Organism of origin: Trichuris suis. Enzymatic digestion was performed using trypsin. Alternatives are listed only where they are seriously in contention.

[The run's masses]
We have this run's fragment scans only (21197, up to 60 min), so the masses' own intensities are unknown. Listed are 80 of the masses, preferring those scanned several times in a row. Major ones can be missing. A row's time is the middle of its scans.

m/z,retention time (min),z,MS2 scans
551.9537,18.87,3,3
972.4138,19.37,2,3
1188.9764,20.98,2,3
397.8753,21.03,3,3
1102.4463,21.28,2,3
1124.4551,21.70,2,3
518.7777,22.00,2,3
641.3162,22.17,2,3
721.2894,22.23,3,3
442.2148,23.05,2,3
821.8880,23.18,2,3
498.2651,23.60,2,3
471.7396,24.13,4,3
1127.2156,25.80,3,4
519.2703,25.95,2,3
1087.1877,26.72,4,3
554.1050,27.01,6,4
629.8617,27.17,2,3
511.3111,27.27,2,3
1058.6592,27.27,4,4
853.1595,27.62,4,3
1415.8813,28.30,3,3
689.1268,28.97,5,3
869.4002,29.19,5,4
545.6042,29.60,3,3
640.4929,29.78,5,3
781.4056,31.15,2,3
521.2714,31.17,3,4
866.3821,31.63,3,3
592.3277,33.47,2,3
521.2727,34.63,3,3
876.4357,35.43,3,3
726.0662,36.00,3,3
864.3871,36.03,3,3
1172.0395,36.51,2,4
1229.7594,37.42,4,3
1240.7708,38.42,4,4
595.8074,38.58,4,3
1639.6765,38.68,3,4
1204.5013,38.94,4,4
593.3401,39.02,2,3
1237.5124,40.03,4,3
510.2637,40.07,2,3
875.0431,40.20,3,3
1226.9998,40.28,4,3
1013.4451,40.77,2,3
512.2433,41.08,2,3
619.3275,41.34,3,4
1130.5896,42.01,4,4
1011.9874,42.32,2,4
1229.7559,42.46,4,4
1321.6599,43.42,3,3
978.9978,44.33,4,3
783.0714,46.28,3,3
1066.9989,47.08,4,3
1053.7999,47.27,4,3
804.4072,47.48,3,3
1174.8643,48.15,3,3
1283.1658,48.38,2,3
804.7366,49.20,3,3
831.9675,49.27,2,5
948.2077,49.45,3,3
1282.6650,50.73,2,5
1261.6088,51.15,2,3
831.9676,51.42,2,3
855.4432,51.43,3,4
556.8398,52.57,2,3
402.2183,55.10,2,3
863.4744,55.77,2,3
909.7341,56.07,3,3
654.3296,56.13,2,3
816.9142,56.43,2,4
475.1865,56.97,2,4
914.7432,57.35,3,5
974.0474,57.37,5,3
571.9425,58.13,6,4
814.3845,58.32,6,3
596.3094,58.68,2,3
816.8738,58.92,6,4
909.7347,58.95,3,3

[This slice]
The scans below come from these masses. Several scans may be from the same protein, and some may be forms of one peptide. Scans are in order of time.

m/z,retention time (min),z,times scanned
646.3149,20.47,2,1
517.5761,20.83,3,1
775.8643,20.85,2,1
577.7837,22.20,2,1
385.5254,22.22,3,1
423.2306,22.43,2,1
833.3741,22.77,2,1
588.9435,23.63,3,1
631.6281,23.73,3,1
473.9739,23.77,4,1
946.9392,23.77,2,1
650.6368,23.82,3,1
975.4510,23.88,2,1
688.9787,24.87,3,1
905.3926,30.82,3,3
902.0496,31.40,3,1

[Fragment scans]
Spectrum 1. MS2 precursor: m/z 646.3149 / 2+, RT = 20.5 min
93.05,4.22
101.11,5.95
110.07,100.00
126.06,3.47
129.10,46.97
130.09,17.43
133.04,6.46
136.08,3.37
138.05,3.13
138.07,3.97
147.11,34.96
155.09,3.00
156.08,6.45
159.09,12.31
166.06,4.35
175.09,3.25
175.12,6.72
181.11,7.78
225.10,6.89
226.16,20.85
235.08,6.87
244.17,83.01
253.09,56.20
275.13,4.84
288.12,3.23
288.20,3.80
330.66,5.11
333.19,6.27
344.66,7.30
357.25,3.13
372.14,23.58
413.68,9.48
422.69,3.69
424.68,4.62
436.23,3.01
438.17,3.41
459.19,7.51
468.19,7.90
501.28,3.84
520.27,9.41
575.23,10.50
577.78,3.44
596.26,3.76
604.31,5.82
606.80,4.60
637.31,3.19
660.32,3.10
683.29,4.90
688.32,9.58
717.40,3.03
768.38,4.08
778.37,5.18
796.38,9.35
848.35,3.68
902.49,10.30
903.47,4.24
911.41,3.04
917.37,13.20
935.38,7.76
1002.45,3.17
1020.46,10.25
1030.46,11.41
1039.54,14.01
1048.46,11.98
Interpreted peaks: y1 +K = 147.11 | y2 +P = 244.17 | y3 +L = 357.25 | y5 +C(cam)S = 604.31 | y6 +I = 717.40 | y8 +GQ = 902.49 | y9 +H = 1039.54 | y9++ = 520.27 | y10++ +D = 577.78 | b2 +HD = 253.09 | b5 +HGQ = 575.23 | b5++ = 288.12 | b6 +I = 688.32 | b6++ = 344.66 | b7 +C(cam) = 848.35 | b7++ = 424.68 | b8 +S = 935.38 | b8++ = 468.19 | b9 +L = 1048.46 | y1-H2O = 129.10 | y1-NH3 = 130.09 | y2-H2O = 226.16 | b2-H2O = 235.08 | b3-H2O = 372.14 | b8-H2O = 917.37 | b8-H2O++ = 459.19 | b9-H2O = 1030.46 | a2 = 225.10 | a6 = 660.32 | a9 = 1020.46 | p-H2O++ = 637.31 | int HGQI = 436.23 | int DHGQ = 438.17 | imm K = 101.11 | imm H = 110.07 | imm C(cam) = 133.04
Ranking:
1) HDHGQIC(cam)SLPK: 99%
Source protein: Uncharacterized protein (M514_10152, A0A085N0C9)

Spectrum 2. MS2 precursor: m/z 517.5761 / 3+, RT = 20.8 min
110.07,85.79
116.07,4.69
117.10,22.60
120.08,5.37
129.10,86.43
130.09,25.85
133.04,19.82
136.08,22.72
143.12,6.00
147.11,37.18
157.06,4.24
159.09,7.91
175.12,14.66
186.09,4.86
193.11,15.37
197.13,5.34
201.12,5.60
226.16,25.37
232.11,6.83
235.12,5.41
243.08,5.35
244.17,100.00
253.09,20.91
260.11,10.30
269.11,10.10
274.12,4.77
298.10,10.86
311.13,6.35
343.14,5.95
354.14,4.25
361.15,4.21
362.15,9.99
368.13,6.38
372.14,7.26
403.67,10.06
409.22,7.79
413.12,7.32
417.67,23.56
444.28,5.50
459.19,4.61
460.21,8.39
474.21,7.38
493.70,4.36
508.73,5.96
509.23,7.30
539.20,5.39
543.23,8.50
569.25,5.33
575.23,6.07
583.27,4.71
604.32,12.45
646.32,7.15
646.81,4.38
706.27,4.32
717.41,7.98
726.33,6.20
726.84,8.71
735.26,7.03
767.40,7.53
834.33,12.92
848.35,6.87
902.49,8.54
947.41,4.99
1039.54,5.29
Compared with scan 1, the neutral mass is about 259.09 Da heavier. The peaks in common include scan 1's y1, y2, y5, y6, y8 and y9. Shifted by that mass, divided by the ion's charge: scan 1's b5 to 834.33 (b7 here), b5++ to 417.67 (b7++ here), b6 to 947.41 (b8 here), b6++ to 474.21 (b8++ here).
Interpreted peaks: y1 +K = 147.11 | y2 +P = 244.17 | y4 +SL = 444.28 | y5 +C(cam) = 604.32 | y6 +I = 717.41 | y8 +GQ = 902.49 | y9 +H = 1039.54 | y11++ +HD = 646.32 | y12++ +C(cam) = 726.33 | b2 +VC(cam) = 260.11 | b6 = 706.27 | b7 +Q = 834.33 | b7++ = 417.67 | b8 +I = 947.41 | b8++ = 474.21 | y1-H2O = 129.10 | y1-NH3 = 130.09 | y2-H2O = 226.16 | a2 = 232.11 | int GQ = 186.09 | int SL = 201.12 | int HD = 253.09 | int IC(cam) = 274.12 | int C(cam)H = 298.10 | int IC(cam)S-H2O = 343.14 | int IC(cam)S = 361.15 | int C(cam)HD = 413.12 | imm H = 110.07 | imm C(cam) = 133.04
Ranking:
1) VC(cam)HDHGQIC(cam)SLPK: 99%
Source protein: Uncharacterized protein (M514_10152, A0A085N0C9)

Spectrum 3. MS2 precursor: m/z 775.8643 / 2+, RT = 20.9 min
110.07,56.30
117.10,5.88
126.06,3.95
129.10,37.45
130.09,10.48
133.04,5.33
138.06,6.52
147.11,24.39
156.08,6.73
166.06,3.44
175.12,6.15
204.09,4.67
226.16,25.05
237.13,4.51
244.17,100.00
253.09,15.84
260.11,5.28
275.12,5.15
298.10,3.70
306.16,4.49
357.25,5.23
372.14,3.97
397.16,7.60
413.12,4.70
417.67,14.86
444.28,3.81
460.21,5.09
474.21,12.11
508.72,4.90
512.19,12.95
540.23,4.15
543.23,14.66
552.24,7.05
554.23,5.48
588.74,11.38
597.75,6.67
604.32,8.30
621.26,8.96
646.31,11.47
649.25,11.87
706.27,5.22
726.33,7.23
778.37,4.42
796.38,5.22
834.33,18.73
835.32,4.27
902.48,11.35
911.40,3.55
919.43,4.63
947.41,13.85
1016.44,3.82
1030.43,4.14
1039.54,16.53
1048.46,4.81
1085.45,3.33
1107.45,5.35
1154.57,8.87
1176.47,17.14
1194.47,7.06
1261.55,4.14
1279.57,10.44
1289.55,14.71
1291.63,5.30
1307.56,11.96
The same neutral mass as scan 2, at another charge and at about the same time. Shared peaks include scan 2's y1, y2, y4, y5, y8, y9, y11++ and y12++.
Interpreted peaks: y1 +K = 147.11 | y2 +P = 244.17 | y3 +L = 357.25 | y4 +S = 444.28 | y5 +C(cam) = 604.32 | y8 +GQI = 902.48 | y9 +H = 1039.54 | y10 +D = 1154.57 | y11 +H = 1291.63 | y11++ = 646.31 | y12++ +C(cam) = 726.33 | b2 +VC(cam) = 260.11 | b3 +H = 397.16 | b4 +D = 512.19 | b5 +H = 649.25 | b6 +G = 706.27 | b7 +Q = 834.33 | b7++ = 417.67 | b8 +I = 947.41 | b8++ = 474.21 | b9 +C(cam) = 1107.45 | b9++ = 554.23 | b10 +S = 1194.47 | b10++ = 597.75 | b11 +L = 1307.56 | y1-H2O = 129.10 | y1-NH3 = 130.09 | y2-H2O = 226.16 | b10-H2O = 1176.47 | b10-H2O++ = 588.74 | b11-H2O = 1289.55 | a5 = 621.26 | a8 = 919.43 | a11 = 1279.57 | int HD = 253.09 | int C(cam)H = 298.10 | int C(cam)HD = 413.12 | imm H = 110.07 | imm C(cam) = 133.04
Ranking:
1) VC(cam)HDHGQIC(cam)SLPK: 99%
Source protein: Uncharacterized protein (M514_10152, A0A085N0C9)

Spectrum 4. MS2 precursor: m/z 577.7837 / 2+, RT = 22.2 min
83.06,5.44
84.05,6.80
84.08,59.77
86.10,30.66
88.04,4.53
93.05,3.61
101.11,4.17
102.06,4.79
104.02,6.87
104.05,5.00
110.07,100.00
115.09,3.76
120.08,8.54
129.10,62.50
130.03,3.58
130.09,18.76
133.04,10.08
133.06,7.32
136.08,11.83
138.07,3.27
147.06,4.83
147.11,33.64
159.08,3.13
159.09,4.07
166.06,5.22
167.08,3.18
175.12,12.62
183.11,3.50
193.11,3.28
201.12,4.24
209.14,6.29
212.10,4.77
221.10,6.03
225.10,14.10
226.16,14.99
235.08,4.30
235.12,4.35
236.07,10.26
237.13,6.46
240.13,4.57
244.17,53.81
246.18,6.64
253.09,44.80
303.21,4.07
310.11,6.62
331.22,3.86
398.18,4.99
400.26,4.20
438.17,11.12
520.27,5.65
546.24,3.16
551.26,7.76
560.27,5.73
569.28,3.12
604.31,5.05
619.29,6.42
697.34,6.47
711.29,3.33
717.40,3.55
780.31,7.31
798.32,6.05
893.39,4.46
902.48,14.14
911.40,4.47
Relative to scan 1, the neutral mass is about 137.06 Da lighter. The peaks in common include scan 1's y1, y2, y5, y6, y8 and y9++. Moved by the same mass: scan 1's b5 to 438.17 (b4 here), b6 to 551.26 (b5 here), b7 to 711.29 (b6 here), b8 to 798.32 (b7 here), b9 to 911.40 (b8 here).
Interpreted peaks: y1 +K = 147.11 | y2 +P = 244.17 | y5 +C(cam)SL = 604.31 | y6 +I = 717.40 | y8 +GQ = 902.48 | y9++ +H = 520.27 | b2 +DH = 253.09 | b3 +G = 310.11 | b4 +Q = 438.17 | b5 +I = 551.26 | b6 +C(cam) = 711.29 | b7 +S = 798.32 | b8 +L = 911.40 | y1-H2O = 129.10 | y1-NH3 = 130.09 | y2-H2O = 226.16 | b2-H2O = 235.08 | b7-H2O = 780.31 | b8-H2O = 893.39 | a1 = 88.04 | a2 = 225.10 | p-NH3++ = 569.28 | int SL-H2O = 183.11 | int SL = 201.12 | imm Q-NH3 = 84.05 | imm K-NH3 = 84.08 | imm L/I = 86.10 | imm K = 101.11 | imm H = 110.07 | imm C(cam) = 133.04
Ranking:
1) DHGQIC(cam)SLPK: 99%
Source protein: Uncharacterized protein (M514_10152, A0A085N0C9)

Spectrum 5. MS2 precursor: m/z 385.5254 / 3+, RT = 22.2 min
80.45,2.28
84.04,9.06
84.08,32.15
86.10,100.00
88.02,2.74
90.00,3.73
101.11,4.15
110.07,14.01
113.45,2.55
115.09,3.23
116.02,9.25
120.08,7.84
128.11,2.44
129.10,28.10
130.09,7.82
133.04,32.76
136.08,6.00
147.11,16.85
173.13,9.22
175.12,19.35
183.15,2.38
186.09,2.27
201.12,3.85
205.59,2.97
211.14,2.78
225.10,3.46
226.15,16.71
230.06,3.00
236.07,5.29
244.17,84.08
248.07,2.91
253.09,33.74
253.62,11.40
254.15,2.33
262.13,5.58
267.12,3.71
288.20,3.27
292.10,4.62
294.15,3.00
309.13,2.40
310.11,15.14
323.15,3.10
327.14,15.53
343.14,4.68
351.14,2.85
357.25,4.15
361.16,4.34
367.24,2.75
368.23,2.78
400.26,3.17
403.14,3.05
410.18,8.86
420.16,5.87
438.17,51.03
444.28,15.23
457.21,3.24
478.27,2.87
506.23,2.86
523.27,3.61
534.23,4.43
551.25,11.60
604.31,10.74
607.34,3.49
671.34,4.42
The same neutral mass as scan 4, in a different charge state and at about the same time. Shared peaks include that scan's b2, b3, b4, b5, y1, y2 and y5.
Interpreted peaks: y1 +K = 147.11 | y2 +P = 244.17 | y3 +L = 357.25 | y4 +S = 444.28 | y5 +C(cam) = 604.31 | b2 +DH = 253.09 | b3 +G = 310.11 | b4 +Q = 438.17 | b5 +I = 551.25 | y1-H2O = 129.10 | y1-NH3 = 130.09 | y2-H2O = 226.15 | b3-H2O = 292.10 | b4-H2O = 420.16 | b5-NH3 = 534.23 | a2 = 225.10 | a4 = 410.18 | int SL-CO = 173.13 | int LP-CO = 183.15 | int GQ = 186.09 | int SL = 201.12 | int LP = 211.14 | int C(cam)S-H2O = 230.06 | int C(cam)S = 248.07 | int HGQ = 323.15 | imm Q-NH3 = 84.04 | imm K-NH3 = 84.08 | imm L/I = 86.10 | imm K = 101.11 | imm H = 110.07 | imm C(cam) = 133.04
Ranking:
1) DHGQIC(cam)SLPK: 99%
Source protein: Uncharacterized protein (M514_10152, A0A085N0C9)

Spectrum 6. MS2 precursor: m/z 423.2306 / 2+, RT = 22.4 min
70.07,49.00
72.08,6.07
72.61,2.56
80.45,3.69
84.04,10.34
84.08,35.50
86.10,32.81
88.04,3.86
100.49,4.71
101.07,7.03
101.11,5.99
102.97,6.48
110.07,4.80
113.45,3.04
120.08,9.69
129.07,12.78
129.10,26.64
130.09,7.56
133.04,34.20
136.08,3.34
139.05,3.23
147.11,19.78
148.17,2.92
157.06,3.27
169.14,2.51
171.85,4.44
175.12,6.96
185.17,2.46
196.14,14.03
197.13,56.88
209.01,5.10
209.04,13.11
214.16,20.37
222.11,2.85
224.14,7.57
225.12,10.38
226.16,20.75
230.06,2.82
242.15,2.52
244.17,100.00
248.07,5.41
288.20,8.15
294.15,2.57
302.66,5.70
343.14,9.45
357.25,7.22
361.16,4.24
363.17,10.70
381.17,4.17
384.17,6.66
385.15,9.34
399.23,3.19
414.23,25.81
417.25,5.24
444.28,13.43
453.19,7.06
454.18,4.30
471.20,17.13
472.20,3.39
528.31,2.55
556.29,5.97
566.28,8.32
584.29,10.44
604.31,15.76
Against scan 4, this peptide measures about 309.11 Da lighter. Shared peaks include that scan's y1, y2 and y5. Moved by the same mass: scan 4's b5 to 242.15 (b2 here).
Interpreted peaks: y1 +K = 147.11 | y2 +P = 244.17 | y3 +L = 357.25 | y4 +S = 444.28 | y5 +C(cam) = 604.31 | y5++ = 302.66 | b2 +QI = 242.15 | y1-H2O = 129.10 | y1-NH3 = 130.09 | y2-H2O = 226.16 | y5-NH3++ = 294.15 | b2-H2O = 224.14 | b2-NH3 = 225.12 | b3-H2O = 384.17 | b3-NH3 = 385.15 | b4-H2O = 471.20 | b5-H2O = 584.29 | a1 = 101.07 | a2 = 214.16 | p-H2O++ = 414.23 | int C(cam)S-H2O = 230.06 | int C(cam)S = 248.07 | int IC(cam)S-H2O = 343.14 | int IC(cam)S = 361.16 | imm P = 70.07 | imm Q-NH3 = 84.04 | imm K-NH3 = 84.08 | imm L/I = 86.10 | imm K = 101.11 | imm C(cam) = 133.04
Ranking:
1) QIC(cam)SLPK: 99%
Source protein: Uncharacterized protein (M514_10152, A0A085N0C9)

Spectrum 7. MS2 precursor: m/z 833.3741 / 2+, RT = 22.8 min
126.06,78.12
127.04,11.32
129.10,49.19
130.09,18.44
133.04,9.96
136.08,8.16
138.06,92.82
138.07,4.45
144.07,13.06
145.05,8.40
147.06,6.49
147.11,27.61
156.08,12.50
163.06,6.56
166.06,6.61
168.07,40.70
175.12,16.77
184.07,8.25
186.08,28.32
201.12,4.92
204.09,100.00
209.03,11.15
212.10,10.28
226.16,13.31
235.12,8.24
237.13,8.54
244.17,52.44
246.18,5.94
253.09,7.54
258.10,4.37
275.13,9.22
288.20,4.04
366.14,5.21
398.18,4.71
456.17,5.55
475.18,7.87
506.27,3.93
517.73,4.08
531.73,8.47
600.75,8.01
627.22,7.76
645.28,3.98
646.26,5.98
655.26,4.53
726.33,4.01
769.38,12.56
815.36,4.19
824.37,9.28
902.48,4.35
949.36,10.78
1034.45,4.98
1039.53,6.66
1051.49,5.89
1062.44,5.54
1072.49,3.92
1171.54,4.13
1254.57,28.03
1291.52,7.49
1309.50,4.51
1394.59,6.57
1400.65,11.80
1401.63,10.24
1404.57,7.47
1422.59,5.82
Relative to scan 3, the neutral mass is about 115.02 Da heavier. Shared peaks include that scan's y1, y2, y8, y9 and y12++. Shifted by that mass, divided by the ion's charge: scan 3's b4 to 627.22 (b5 here), b7 to 949.36 (b8 here), b7++ to 475.18 (b8++ here), b8 to 1062.44 (b9 here), b8++ to 531.73 (b9++ here).
Interpreted peaks: y1 +K = 147.11 | y2 +P = 244.17 | y8 = 902.48 | y9 +H = 1039.53 | y12++ +C(cam)HD = 726.33 | b5 = 627.22 | b8 +HGQ = 949.36 | b8++ = 475.18 | b9 +I = 1062.44 | b9++ = 531.73 | b11 +C(cam)S = 1309.50 | b11++ = 655.26 | b12 +L = 1422.59 | y1-H2O = 129.10 | y1-NH3 = 130.09 | y2-H2O = 226.16 | b11-H2O = 1291.52 | b11-H2O++ = 646.26 | b12-H2O = 1404.57 | a9 = 1034.45 | a12 = 1394.59 | p-H2O++ = 824.37 | imm C(cam) = 133.04
Ranking:
1) DVC(cam)HDHGQIC(cam)SLPK: 99%
Source protein: Uncharacterized protein (M514_10152, A0A085N0C9)

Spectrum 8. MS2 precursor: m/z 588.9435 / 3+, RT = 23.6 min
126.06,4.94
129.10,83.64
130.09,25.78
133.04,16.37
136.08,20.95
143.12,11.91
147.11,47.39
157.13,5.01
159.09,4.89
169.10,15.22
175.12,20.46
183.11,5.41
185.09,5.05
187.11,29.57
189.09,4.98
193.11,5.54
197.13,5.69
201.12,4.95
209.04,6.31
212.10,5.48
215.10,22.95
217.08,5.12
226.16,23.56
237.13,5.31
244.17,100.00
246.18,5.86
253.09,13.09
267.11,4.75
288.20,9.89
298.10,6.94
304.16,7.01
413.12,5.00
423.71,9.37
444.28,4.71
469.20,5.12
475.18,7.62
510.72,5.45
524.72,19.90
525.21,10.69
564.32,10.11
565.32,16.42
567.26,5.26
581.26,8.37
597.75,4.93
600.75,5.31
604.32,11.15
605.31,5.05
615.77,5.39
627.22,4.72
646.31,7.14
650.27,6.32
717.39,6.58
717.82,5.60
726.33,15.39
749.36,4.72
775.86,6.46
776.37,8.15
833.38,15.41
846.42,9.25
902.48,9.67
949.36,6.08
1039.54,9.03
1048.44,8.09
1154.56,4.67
Relative to scan 7, the neutral mass is about 99.08 Da heavier. The peaks in common include scan 7's y1, y2, y8, y9 and y12++. Moved by the same mass, divided by the ion's charge: that scan's b8 to 1048.44 (b9 here), b8++ to 524.72 (b9++ here), b9++ to 581.26 (b10++ here).
Interpreted peaks: y1 +K = 147.11 | y2 +P = 244.17 | y4 +SL = 444.28 | y5 +C(cam) = 604.32 | y6 +I = 717.39 | y8 +GQ = 902.48 | y9 +H = 1039.54 | y10 +D = 1154.56 | y11++ +H = 646.31 | y12++ +C(cam) = 726.33 | y13++ +V = 775.86 | y14++ +D = 833.38 | b2 +VD = 215.10 | b9 = 1048.44 | b9++ = 524.72 | b10++ +I = 581.26 | y1-H2O = 129.10 | y1-NH3 = 130.09 | y2-H2O = 226.16 | y12-NH3++ = 717.82 | a2 = 187.11 | int SL-H2O = 183.11 | int SL = 201.12 | int HD = 253.09 | int C(cam)H = 298.10 | int C(cam)HD = 413.12 | imm C(cam) = 133.04 | y13++ 13C = 776.37
Ranking:
1) VDVC(cam)HDHGQIC(cam)SLPK: 99%
Source protein: Uncharacterized protein (M514_10152, A0A085N0C9)

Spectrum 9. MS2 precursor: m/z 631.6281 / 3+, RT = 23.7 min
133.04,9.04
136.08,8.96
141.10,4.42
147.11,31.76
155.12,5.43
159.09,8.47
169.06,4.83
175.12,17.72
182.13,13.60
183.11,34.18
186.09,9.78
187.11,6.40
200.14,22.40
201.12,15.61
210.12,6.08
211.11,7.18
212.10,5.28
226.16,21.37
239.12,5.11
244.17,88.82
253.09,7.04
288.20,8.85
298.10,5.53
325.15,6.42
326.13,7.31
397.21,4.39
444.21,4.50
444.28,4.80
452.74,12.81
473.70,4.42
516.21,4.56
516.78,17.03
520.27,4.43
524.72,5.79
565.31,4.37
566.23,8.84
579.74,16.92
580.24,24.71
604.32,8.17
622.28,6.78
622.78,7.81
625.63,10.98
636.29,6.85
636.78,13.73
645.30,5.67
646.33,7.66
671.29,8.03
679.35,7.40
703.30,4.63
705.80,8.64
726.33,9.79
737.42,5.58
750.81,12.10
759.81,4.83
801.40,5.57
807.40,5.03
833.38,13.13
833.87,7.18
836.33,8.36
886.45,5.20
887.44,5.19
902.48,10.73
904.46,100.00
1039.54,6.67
Relative to scan 8, this peptide measures about 128.05 Da heavier. Recurring here: scan 8's y1, y2, y4, y5, y8, y9, y12++ and y14++.
Interpreted peaks: y1 +K = 147.11 | y2 +P = 244.17 | y4 +SL = 444.28 | y5 +C(cam) = 604.32 | y8 +GQI = 902.48 | y9 +H = 1039.54 | y9++ = 520.27 | y12++ +C(cam)HD = 726.33 | y14++ +DV = 833.38 | b9++ = 524.72 | y2-H2O = 226.16 | b2-H2O = 210.12 | b2-NH3 = 211.11 | b3-H2O = 325.15 | b3-NH3 = 326.13 | b7-H2O = 836.33 | b9-NH3++ = 516.21 | b10-H2O++ = 579.74 | b10-NH3++ = 580.24 | b11-H2O++ = 636.29 | b11-NH3++ = 636.78 | b13-H2O++ = 759.81 | a2 = 200.14 | p-H2O+++ = 625.63 | int SL-H2O = 183.11 | int GQ = 186.09 | int SL = 201.12 | int HD = 253.09 | int C(cam)H = 298.10 | imm C(cam) = 133.04
Ranking:
1) QVDVC(cam)HDHGQIC(cam)SLPK: 99%
Source protein: Uncharacterized protein (M514_10152, A0A085N0C9)

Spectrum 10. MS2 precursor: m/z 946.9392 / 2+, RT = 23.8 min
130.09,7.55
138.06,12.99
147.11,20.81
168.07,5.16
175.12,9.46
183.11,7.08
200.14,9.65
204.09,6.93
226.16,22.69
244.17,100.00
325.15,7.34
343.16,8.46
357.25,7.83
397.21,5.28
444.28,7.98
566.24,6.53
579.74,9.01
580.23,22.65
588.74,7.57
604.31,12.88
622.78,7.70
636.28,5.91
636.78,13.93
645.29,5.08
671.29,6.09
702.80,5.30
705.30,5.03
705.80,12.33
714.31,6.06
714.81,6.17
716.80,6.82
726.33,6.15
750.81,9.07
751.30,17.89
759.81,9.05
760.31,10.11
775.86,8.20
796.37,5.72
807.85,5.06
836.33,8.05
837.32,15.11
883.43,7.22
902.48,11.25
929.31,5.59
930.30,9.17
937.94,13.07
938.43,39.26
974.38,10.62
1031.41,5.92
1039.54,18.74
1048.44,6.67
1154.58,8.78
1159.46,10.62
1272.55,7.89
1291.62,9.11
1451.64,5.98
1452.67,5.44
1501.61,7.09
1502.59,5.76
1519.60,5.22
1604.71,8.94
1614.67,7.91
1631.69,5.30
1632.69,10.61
The same neutral mass as scan 9, at another charge and at about the same time. The peaks in common include that scan's y1, y2, y4, y5, y8, y9 and y12++.
Interpreted peaks: y1 +K = 147.11 | y2 +P = 244.17 | y3 +L = 357.25 | y4 +S = 444.28 | y5 +C(cam) = 604.31 | y8 +GQI = 902.48 | y9 +H = 1039.54 | y10 +D = 1154.58 | y11 +H = 1291.62 | y12 +C(cam) = 1451.64 | y12++ = 726.33 | y13++ +V = 775.86 | b3 +QVD = 343.16 | b9 = 1048.44 | b10++ +Q = 588.74 | b11++ +I = 645.29 | y1-NH3 = 130.09 | y2-H2O = 226.16 | b3-H2O = 325.15 | b7-H2O = 836.33 | b7-NH3 = 837.32 | b8-NH3 = 974.38 | b9-NH3 = 1031.41 | b10-NH3 = 1159.46 | b10-H2O++ = 579.74 | b10-NH3++ = 580.23 | b11-NH3 = 1272.55 | b11-H2O++ = 636.28 | b11-NH3++ = 636.78 | b12-NH3++ = 716.80 | b13-NH3 = 1519.60 | b13-H2O++ = 759.81 | b13-NH3++ = 760.31 | b14-H2O = 1631.69 | b14-NH3 = 1632.69 | a2 = 200.14 | p-H2O++ = 937.94 | p-NH3++ = 938.43
Ranking:
1) QVDVC(cam)HDHGQIC(cam)SLPK: 99%
Source protein: Uncharacterized protein (M514_10152, A0A085N0C9)

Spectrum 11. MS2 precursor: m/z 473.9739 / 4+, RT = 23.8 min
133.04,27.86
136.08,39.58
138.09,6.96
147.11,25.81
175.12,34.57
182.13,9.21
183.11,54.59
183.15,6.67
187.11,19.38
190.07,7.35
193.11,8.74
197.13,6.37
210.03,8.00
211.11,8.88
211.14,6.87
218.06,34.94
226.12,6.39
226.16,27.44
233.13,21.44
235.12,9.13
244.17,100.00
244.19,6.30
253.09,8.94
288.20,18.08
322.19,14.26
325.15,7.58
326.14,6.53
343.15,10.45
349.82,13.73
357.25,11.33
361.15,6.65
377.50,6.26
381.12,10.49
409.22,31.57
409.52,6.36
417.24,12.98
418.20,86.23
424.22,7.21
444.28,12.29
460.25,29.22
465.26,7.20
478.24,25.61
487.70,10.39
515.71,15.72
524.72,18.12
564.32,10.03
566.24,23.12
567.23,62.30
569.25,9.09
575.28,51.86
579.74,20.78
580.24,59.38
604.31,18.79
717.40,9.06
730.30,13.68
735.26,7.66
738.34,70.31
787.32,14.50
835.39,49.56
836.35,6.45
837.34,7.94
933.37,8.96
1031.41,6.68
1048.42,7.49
The same neutral mass as scan 10, in a different charge state and at about the same time. The peaks in common include that scan's y1, y2, y3, y4 and y5.
Interpreted peaks: y1 +K = 147.11 | y2 +P = 244.17 | y3 +L = 357.25 | y4 +S = 444.28 | y5 +C(cam) = 604.31 | y6 +I = 717.40 | b9 = 1048.42 | b9++ = 524.72 | y2-H2O = 226.16 | b2-NH3 = 211.11 | b3-H2O = 325.15 | b3-NH3 = 326.14 | b4-H2O = 424.22 | b6-H2O++ = 361.15 | b7-H2O = 836.35 | b8-NH3++ = 487.70 | b9-NH3 = 1031.41 | b9-H2O++ = 515.71 | b10-H2O++ = 579.74 | b10-NH3++ = 580.24 | imm C(cam) = 133.04
Ranking:
1) QVDVC(cam)HDHGQIC(cam)SLPK: 90%
Source protein: Uncharacterized protein (M514_10152, A0A085N0C9)

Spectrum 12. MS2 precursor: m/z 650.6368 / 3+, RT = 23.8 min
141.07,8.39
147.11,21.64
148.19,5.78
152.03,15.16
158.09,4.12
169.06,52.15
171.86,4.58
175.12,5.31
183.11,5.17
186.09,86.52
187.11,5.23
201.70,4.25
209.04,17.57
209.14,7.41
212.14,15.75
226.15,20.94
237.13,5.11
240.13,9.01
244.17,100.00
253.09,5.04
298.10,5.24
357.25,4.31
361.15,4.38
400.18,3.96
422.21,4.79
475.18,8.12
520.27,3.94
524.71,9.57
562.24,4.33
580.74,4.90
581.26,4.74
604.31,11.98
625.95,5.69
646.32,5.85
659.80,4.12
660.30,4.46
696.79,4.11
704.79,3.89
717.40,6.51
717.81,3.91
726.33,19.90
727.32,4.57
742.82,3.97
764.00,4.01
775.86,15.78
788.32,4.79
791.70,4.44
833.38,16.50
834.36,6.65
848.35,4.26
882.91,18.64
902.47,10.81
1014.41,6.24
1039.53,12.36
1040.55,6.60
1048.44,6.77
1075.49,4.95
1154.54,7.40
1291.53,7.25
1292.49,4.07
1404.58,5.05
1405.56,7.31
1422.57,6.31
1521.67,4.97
Relative to scan 11, this peptide measures about 57.02 Da heavier. The peaks in common include that scan's y1, y2, y3, y5 and y6.
Interpreted peaks: y1 +K = 147.11 | y2 +P = 244.17 | y3 +L = 357.25 | y5 +C(cam)S = 604.31 | y6 +I = 717.40 | y8 +GQ = 902.47 | y9 +H = 1039.53 | y9++ = 520.27 | y11++ +HD = 646.32 | y12++ +C(cam) = 726.33 | y13++ +V = 775.86 | y14++ +D = 833.38 | y15++ +V = 882.91 | b2 +GQ = 186.09 | b4 +VD = 400.18 | b9 = 1048.44 | b9++ = 524.71 | y2-H2O = 226.15 | y12-NH3++ = 717.81 | b2-NH3 = 169.06 | b14-H2O++ = 788.32 | a2 = 158.09 | int HD = 253.09 | int C(cam)H = 298.10 | int IC(cam)S = 361.15
Ranking:
1) GQVDVC(cam)HDHGQIC(cam)SLPK: 99%
Source protein: Uncharacterized protein (M514_10152, A0A085N0C9)

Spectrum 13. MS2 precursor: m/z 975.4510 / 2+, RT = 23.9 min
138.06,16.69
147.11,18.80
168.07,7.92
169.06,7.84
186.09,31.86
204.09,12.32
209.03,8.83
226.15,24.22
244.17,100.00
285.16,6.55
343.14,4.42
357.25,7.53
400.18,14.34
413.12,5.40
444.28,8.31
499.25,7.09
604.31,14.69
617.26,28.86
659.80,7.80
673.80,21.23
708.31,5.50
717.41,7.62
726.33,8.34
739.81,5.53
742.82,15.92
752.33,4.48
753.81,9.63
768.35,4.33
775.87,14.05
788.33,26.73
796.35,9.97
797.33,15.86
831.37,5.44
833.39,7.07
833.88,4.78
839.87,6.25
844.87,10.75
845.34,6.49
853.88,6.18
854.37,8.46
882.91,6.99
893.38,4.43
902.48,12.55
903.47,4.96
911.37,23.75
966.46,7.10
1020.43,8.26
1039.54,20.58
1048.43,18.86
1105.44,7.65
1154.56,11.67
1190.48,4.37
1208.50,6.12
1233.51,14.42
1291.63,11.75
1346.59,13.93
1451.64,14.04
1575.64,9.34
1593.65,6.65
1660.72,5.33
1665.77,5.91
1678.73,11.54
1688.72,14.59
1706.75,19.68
Same neutral mass as scan 12, at another charge and at about the same time. Shared peaks include scan 12's y3, y5, y8, y9, y12++, y13++, y14++ and y15++.
Interpreted peaks: y1 +K = 147.11 | y2 +P = 244.17 | y3 +L = 357.25 | y4 +S = 444.28 | y5 +C(cam) = 604.31 | y8 +GQI = 902.48 | y9 +H = 1039.54 | y10 +D = 1154.56 | y11 +H = 1291.63 | y12 +C(cam) = 1451.64 | y12++ = 726.33 | y13++ +V = 775.87 | y14 +D = 1665.77 | y14++ = 833.39 | y15++ +V = 882.91 | b2 +GQ = 186.09 | b3 +V = 285.16 | b4 +D = 400.18 | b5 +V = 499.25 | b7 +C(cam)H = 796.35 | b8 +D = 911.37 | b9 +H = 1048.43 | b10 +G = 1105.44 | b11 +Q = 1233.51 | b11++ = 617.26 | b12 +I = 1346.59 | b12++ = 673.80 | b13++ +C(cam) = 753.81 | b14 +S = 1593.65 | b14++ = 797.33 | b15 +L = 1706.75 | b15++ = 853.88 | y2-H2O = 226.15 | b2-NH3 = 169.06 | b14-H2O = 1575.64 | b14-H2O++ = 788.33 | b15-H2O = 1688.72 | b15-H2O++ = 844.87 | a7 = 768.35 | a9 = 1020.43 | p-H2O++ = 966.46 | int C(cam)HD = 413.12
Ranking:
1) GQVDVC(cam)HDHGQIC(cam)SLPK: 99%
Source protein: Uncharacterized protein (M514_10152, A0A085N0C9)

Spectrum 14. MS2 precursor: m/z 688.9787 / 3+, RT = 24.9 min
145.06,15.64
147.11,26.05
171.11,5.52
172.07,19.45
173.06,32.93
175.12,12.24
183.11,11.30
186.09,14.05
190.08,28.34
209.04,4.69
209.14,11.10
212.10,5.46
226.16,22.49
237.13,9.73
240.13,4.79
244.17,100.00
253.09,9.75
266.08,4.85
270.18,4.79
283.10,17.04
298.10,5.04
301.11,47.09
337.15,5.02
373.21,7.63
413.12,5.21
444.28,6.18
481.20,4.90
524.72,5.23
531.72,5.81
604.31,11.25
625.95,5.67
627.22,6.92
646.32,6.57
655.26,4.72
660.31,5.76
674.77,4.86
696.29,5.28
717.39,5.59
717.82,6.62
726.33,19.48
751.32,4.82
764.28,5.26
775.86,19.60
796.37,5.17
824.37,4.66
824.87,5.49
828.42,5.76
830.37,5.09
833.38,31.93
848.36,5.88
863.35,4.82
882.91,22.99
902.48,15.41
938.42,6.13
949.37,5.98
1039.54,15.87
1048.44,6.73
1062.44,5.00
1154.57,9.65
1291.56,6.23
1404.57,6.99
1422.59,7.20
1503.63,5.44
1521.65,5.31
Compared with scan 12, the neutral mass is about 115.03 Da heavier. The peaks in common include that scan's y6, y8, y9, y11++, y12++, y13++, y14++ and y15++. Moved by the same mass: that scan's b2 to 301.11 (b3 here).
Interpreted peaks: y1 +K = 147.11 | y2 +P = 244.17 | y4 +SL = 444.28 | y5 +C(cam) = 604.31 | y6 +I = 717.39 | y8 +GQ = 902.48 | y9 +H = 1039.54 | y10 +D = 1154.57 | y11++ +H = 646.32 | y12++ +C(cam) = 726.33 | y13++ +V = 775.86 | y14++ +D = 833.38 | y15++ +V = 882.91 | b2 +DG = 173.06 | b3 +Q = 301.11 | b12++ = 674.77 | y2-H2O = 226.16 | y12-NH3++ = 717.82 | y14-H2O++ = 824.37 | y14-NH3++ = 824.87 | y16-NH3++ = 938.42 | b3-H2O = 283.10 | a2 = 145.06 | int GQ = 186.09 | int HD = 253.09 | int C(cam)H = 298.10 | int C(cam)HD = 413.12
Ranking:
1) DGQVDVC(cam)HDHGQIC(cam)SLPK: 99%
Source protein: Uncharacterized protein (M514_10152, A0A085N0C9)

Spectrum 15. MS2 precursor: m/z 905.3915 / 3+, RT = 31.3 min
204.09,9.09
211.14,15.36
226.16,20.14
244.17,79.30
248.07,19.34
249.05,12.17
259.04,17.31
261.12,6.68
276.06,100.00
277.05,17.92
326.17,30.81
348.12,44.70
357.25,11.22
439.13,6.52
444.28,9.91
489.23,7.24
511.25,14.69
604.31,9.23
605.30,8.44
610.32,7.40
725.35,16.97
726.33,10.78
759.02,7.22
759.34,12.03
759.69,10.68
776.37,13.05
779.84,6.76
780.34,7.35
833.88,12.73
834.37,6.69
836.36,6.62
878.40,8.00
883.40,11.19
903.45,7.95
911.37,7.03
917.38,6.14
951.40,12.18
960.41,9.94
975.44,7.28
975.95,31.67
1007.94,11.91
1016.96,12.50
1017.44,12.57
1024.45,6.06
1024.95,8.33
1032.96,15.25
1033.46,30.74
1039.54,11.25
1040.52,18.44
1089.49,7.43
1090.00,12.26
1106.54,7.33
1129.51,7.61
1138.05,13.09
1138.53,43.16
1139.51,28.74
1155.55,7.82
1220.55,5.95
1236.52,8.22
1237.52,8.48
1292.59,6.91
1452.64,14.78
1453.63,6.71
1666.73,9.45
Relative to scan 14, the neutral mass is about 649.24 Da heavier. The peaks in common include scan 14's y2, y4 and y5.
Interpreted peaks: y2 +PK = 244.17 | y3 +L = 357.25 | y4 +S = 444.28 | y5 +C(cam) = 604.31 | y8 +GQ(deam)I = 903.45 | y9 +H = 1040.52 | y10 +D = 1155.55 | y11 +H = 1292.59 | y12 +C(cam) = 1452.64 | y13++ +V = 776.37 | y14 +D = 1666.73 | y14++ = 833.88 | y15++ +V = 883.40 | y17++ +GQ = 975.95 | y18++ +D = 1033.46 | y19++ +L = 1090.00 | y20++ +P = 1138.53 | b2 +DC(cam) = 276.06 | b3 +Y = 439.13 | y2-H2O = 226.16 | y18-H2O++ = 1024.45 | y18-NH3++ = 1024.95 | y20-H2O++ = 1129.51 | a2 = 248.07 | int PL = 211.14 | int YP = 261.12 | int PLD = 326.17 | int YPLD = 489.23 | int PLDGQ = 511.25 | int PLDGQV = 610.32
Ranking:
1) DC(cam)YPLDGQVDVC(cam)HDHGQ(deam)IC(cam)SLPK: 95%
Source protein: Uncharacterized protein (M514_10152, A0A085N0C9)

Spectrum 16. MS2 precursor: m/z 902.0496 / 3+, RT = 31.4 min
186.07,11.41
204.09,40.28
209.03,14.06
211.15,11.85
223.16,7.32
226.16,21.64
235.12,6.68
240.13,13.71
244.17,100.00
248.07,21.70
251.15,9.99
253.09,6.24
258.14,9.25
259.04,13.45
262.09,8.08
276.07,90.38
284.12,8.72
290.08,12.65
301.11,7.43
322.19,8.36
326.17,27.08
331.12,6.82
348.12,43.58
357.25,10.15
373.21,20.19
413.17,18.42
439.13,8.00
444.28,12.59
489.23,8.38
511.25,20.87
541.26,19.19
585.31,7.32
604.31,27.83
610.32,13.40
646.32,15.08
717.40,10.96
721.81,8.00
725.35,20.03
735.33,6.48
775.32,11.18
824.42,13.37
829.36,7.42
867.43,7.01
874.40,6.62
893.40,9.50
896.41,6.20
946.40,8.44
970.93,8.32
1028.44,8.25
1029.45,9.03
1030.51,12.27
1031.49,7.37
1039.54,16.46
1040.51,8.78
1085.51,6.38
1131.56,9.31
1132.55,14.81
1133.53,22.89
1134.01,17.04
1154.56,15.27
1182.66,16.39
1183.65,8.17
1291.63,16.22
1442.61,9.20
Against scan 15, the neutral mass is about 10.03 Da lighter. Shared peaks include scan 15's b2, b3, y2, y3, y4 and y5. Moved by the same mass, divided by the ion's charge: that scan's y12 to 1442.61, y17++ to 970.93, y18++ to 1028.44, y20++ to 1133.53.
Interpreted peaks: y2 +PK = 244.17 | y3 +L = 357.25 | y4 +S = 444.28 | y5 +C(cam) = 604.31 | y6 +I = 717.40 | y9 +HGQ = 1039.54 | y10 +D = 1154.56 | y11 +H = 1291.63 | y11++ = 646.32 | y12 +C(triox) = 1442.61 | y12++ = 721.81 | y17++ = 970.93 | y18++ +D = 1028.44 | y20++ +PL = 1133.53 | b2 +DC(cam) = 276.07 | b3 +Y = 439.13 | y2-H2O = 226.16 | a2 = 248.07 | int DGQ = 301.11 | int PLD = 326.17 | int YPLD = 489.23 | int PLDGQ = 511.25 | int PLDGQV = 610.32
Ranking:
1) DC(cam)YPLDGQVDVC(triox)HDHGQIC(cam)SLPK: 90%
Source protein: Uncharacterized protein (M514_10152, A0A085N0C9)

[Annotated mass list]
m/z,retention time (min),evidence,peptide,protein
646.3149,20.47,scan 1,HDHGQIC(cam)SLPK,Uncharacterized protein (A0A085N0C9)
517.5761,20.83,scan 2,VC(cam)HDHGQIC(cam)SLPK,Uncharacterized protein (A0A085N0C9)
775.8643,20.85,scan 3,VC(cam)HDHGQIC(cam)SLPK,Uncharacterized protein (A0A085N0C9)
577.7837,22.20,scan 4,DHGQIC(cam)SLPK,Uncharacterized protein (A0A085N0C9)
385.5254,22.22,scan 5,DHGQIC(cam)SLPK,Uncharacterized protein (A0A085N0C9)
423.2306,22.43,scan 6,QIC(cam)SLPK,Uncharacterized protein (A0A085N0C9)
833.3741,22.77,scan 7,DVC(cam)HDHGQIC(cam)SLPK,Uncharacterized protein (A0A085N0C9)
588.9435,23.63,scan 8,VDVC(cam)HDHGQIC(cam)SLPK,Uncharacterized protein (A0A085N0C9)
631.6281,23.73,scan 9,QVDVC(cam)HDHGQIC(cam)SLPK,Uncharacterized protein (A0A085N0C9)
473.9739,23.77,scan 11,QVDVC(cam)HDHGQIC(cam)SLPK,Uncharacterized protein (A0A085N0C9)
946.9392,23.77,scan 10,QVDVC(cam)HDHGQIC(cam)SLPK,Uncharacterized protein (A0A085N0C9)
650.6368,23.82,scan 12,GQVDVC(cam)HDHGQIC(cam)SLPK,Uncharacterized protein (A0A085N0C9)
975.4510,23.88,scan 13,GQVDVC(cam)HDHGQIC(cam)SLPK,Uncharacterized protein (A0A085N0C9)
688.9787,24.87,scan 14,DGQVDVC(cam)HDHGQIC(cam)SLPK,Uncharacterized protein (A0A085N0C9)
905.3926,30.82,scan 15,DC(cam)YPLDGQVDVC(cam)HDHGQ(deam)IC(cam)SLPK,Uncharacterized protein (A0A085N0C9)
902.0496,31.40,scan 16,DC(cam)YPLDGQVDVC(triox)HDHGQIC(cam)SLPK,Uncharacterized protein (A0A085N0C9)

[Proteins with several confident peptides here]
- Scans 1, 2, 3, 4, 5, 6, 7, 8, 9, 10, 11, 12, 13, 14, 15 and 16: 10 peptides of Uncharacterized protein (M514_10152, A0A085N0C9). These scans cover residues 96-118 of its 408 residues.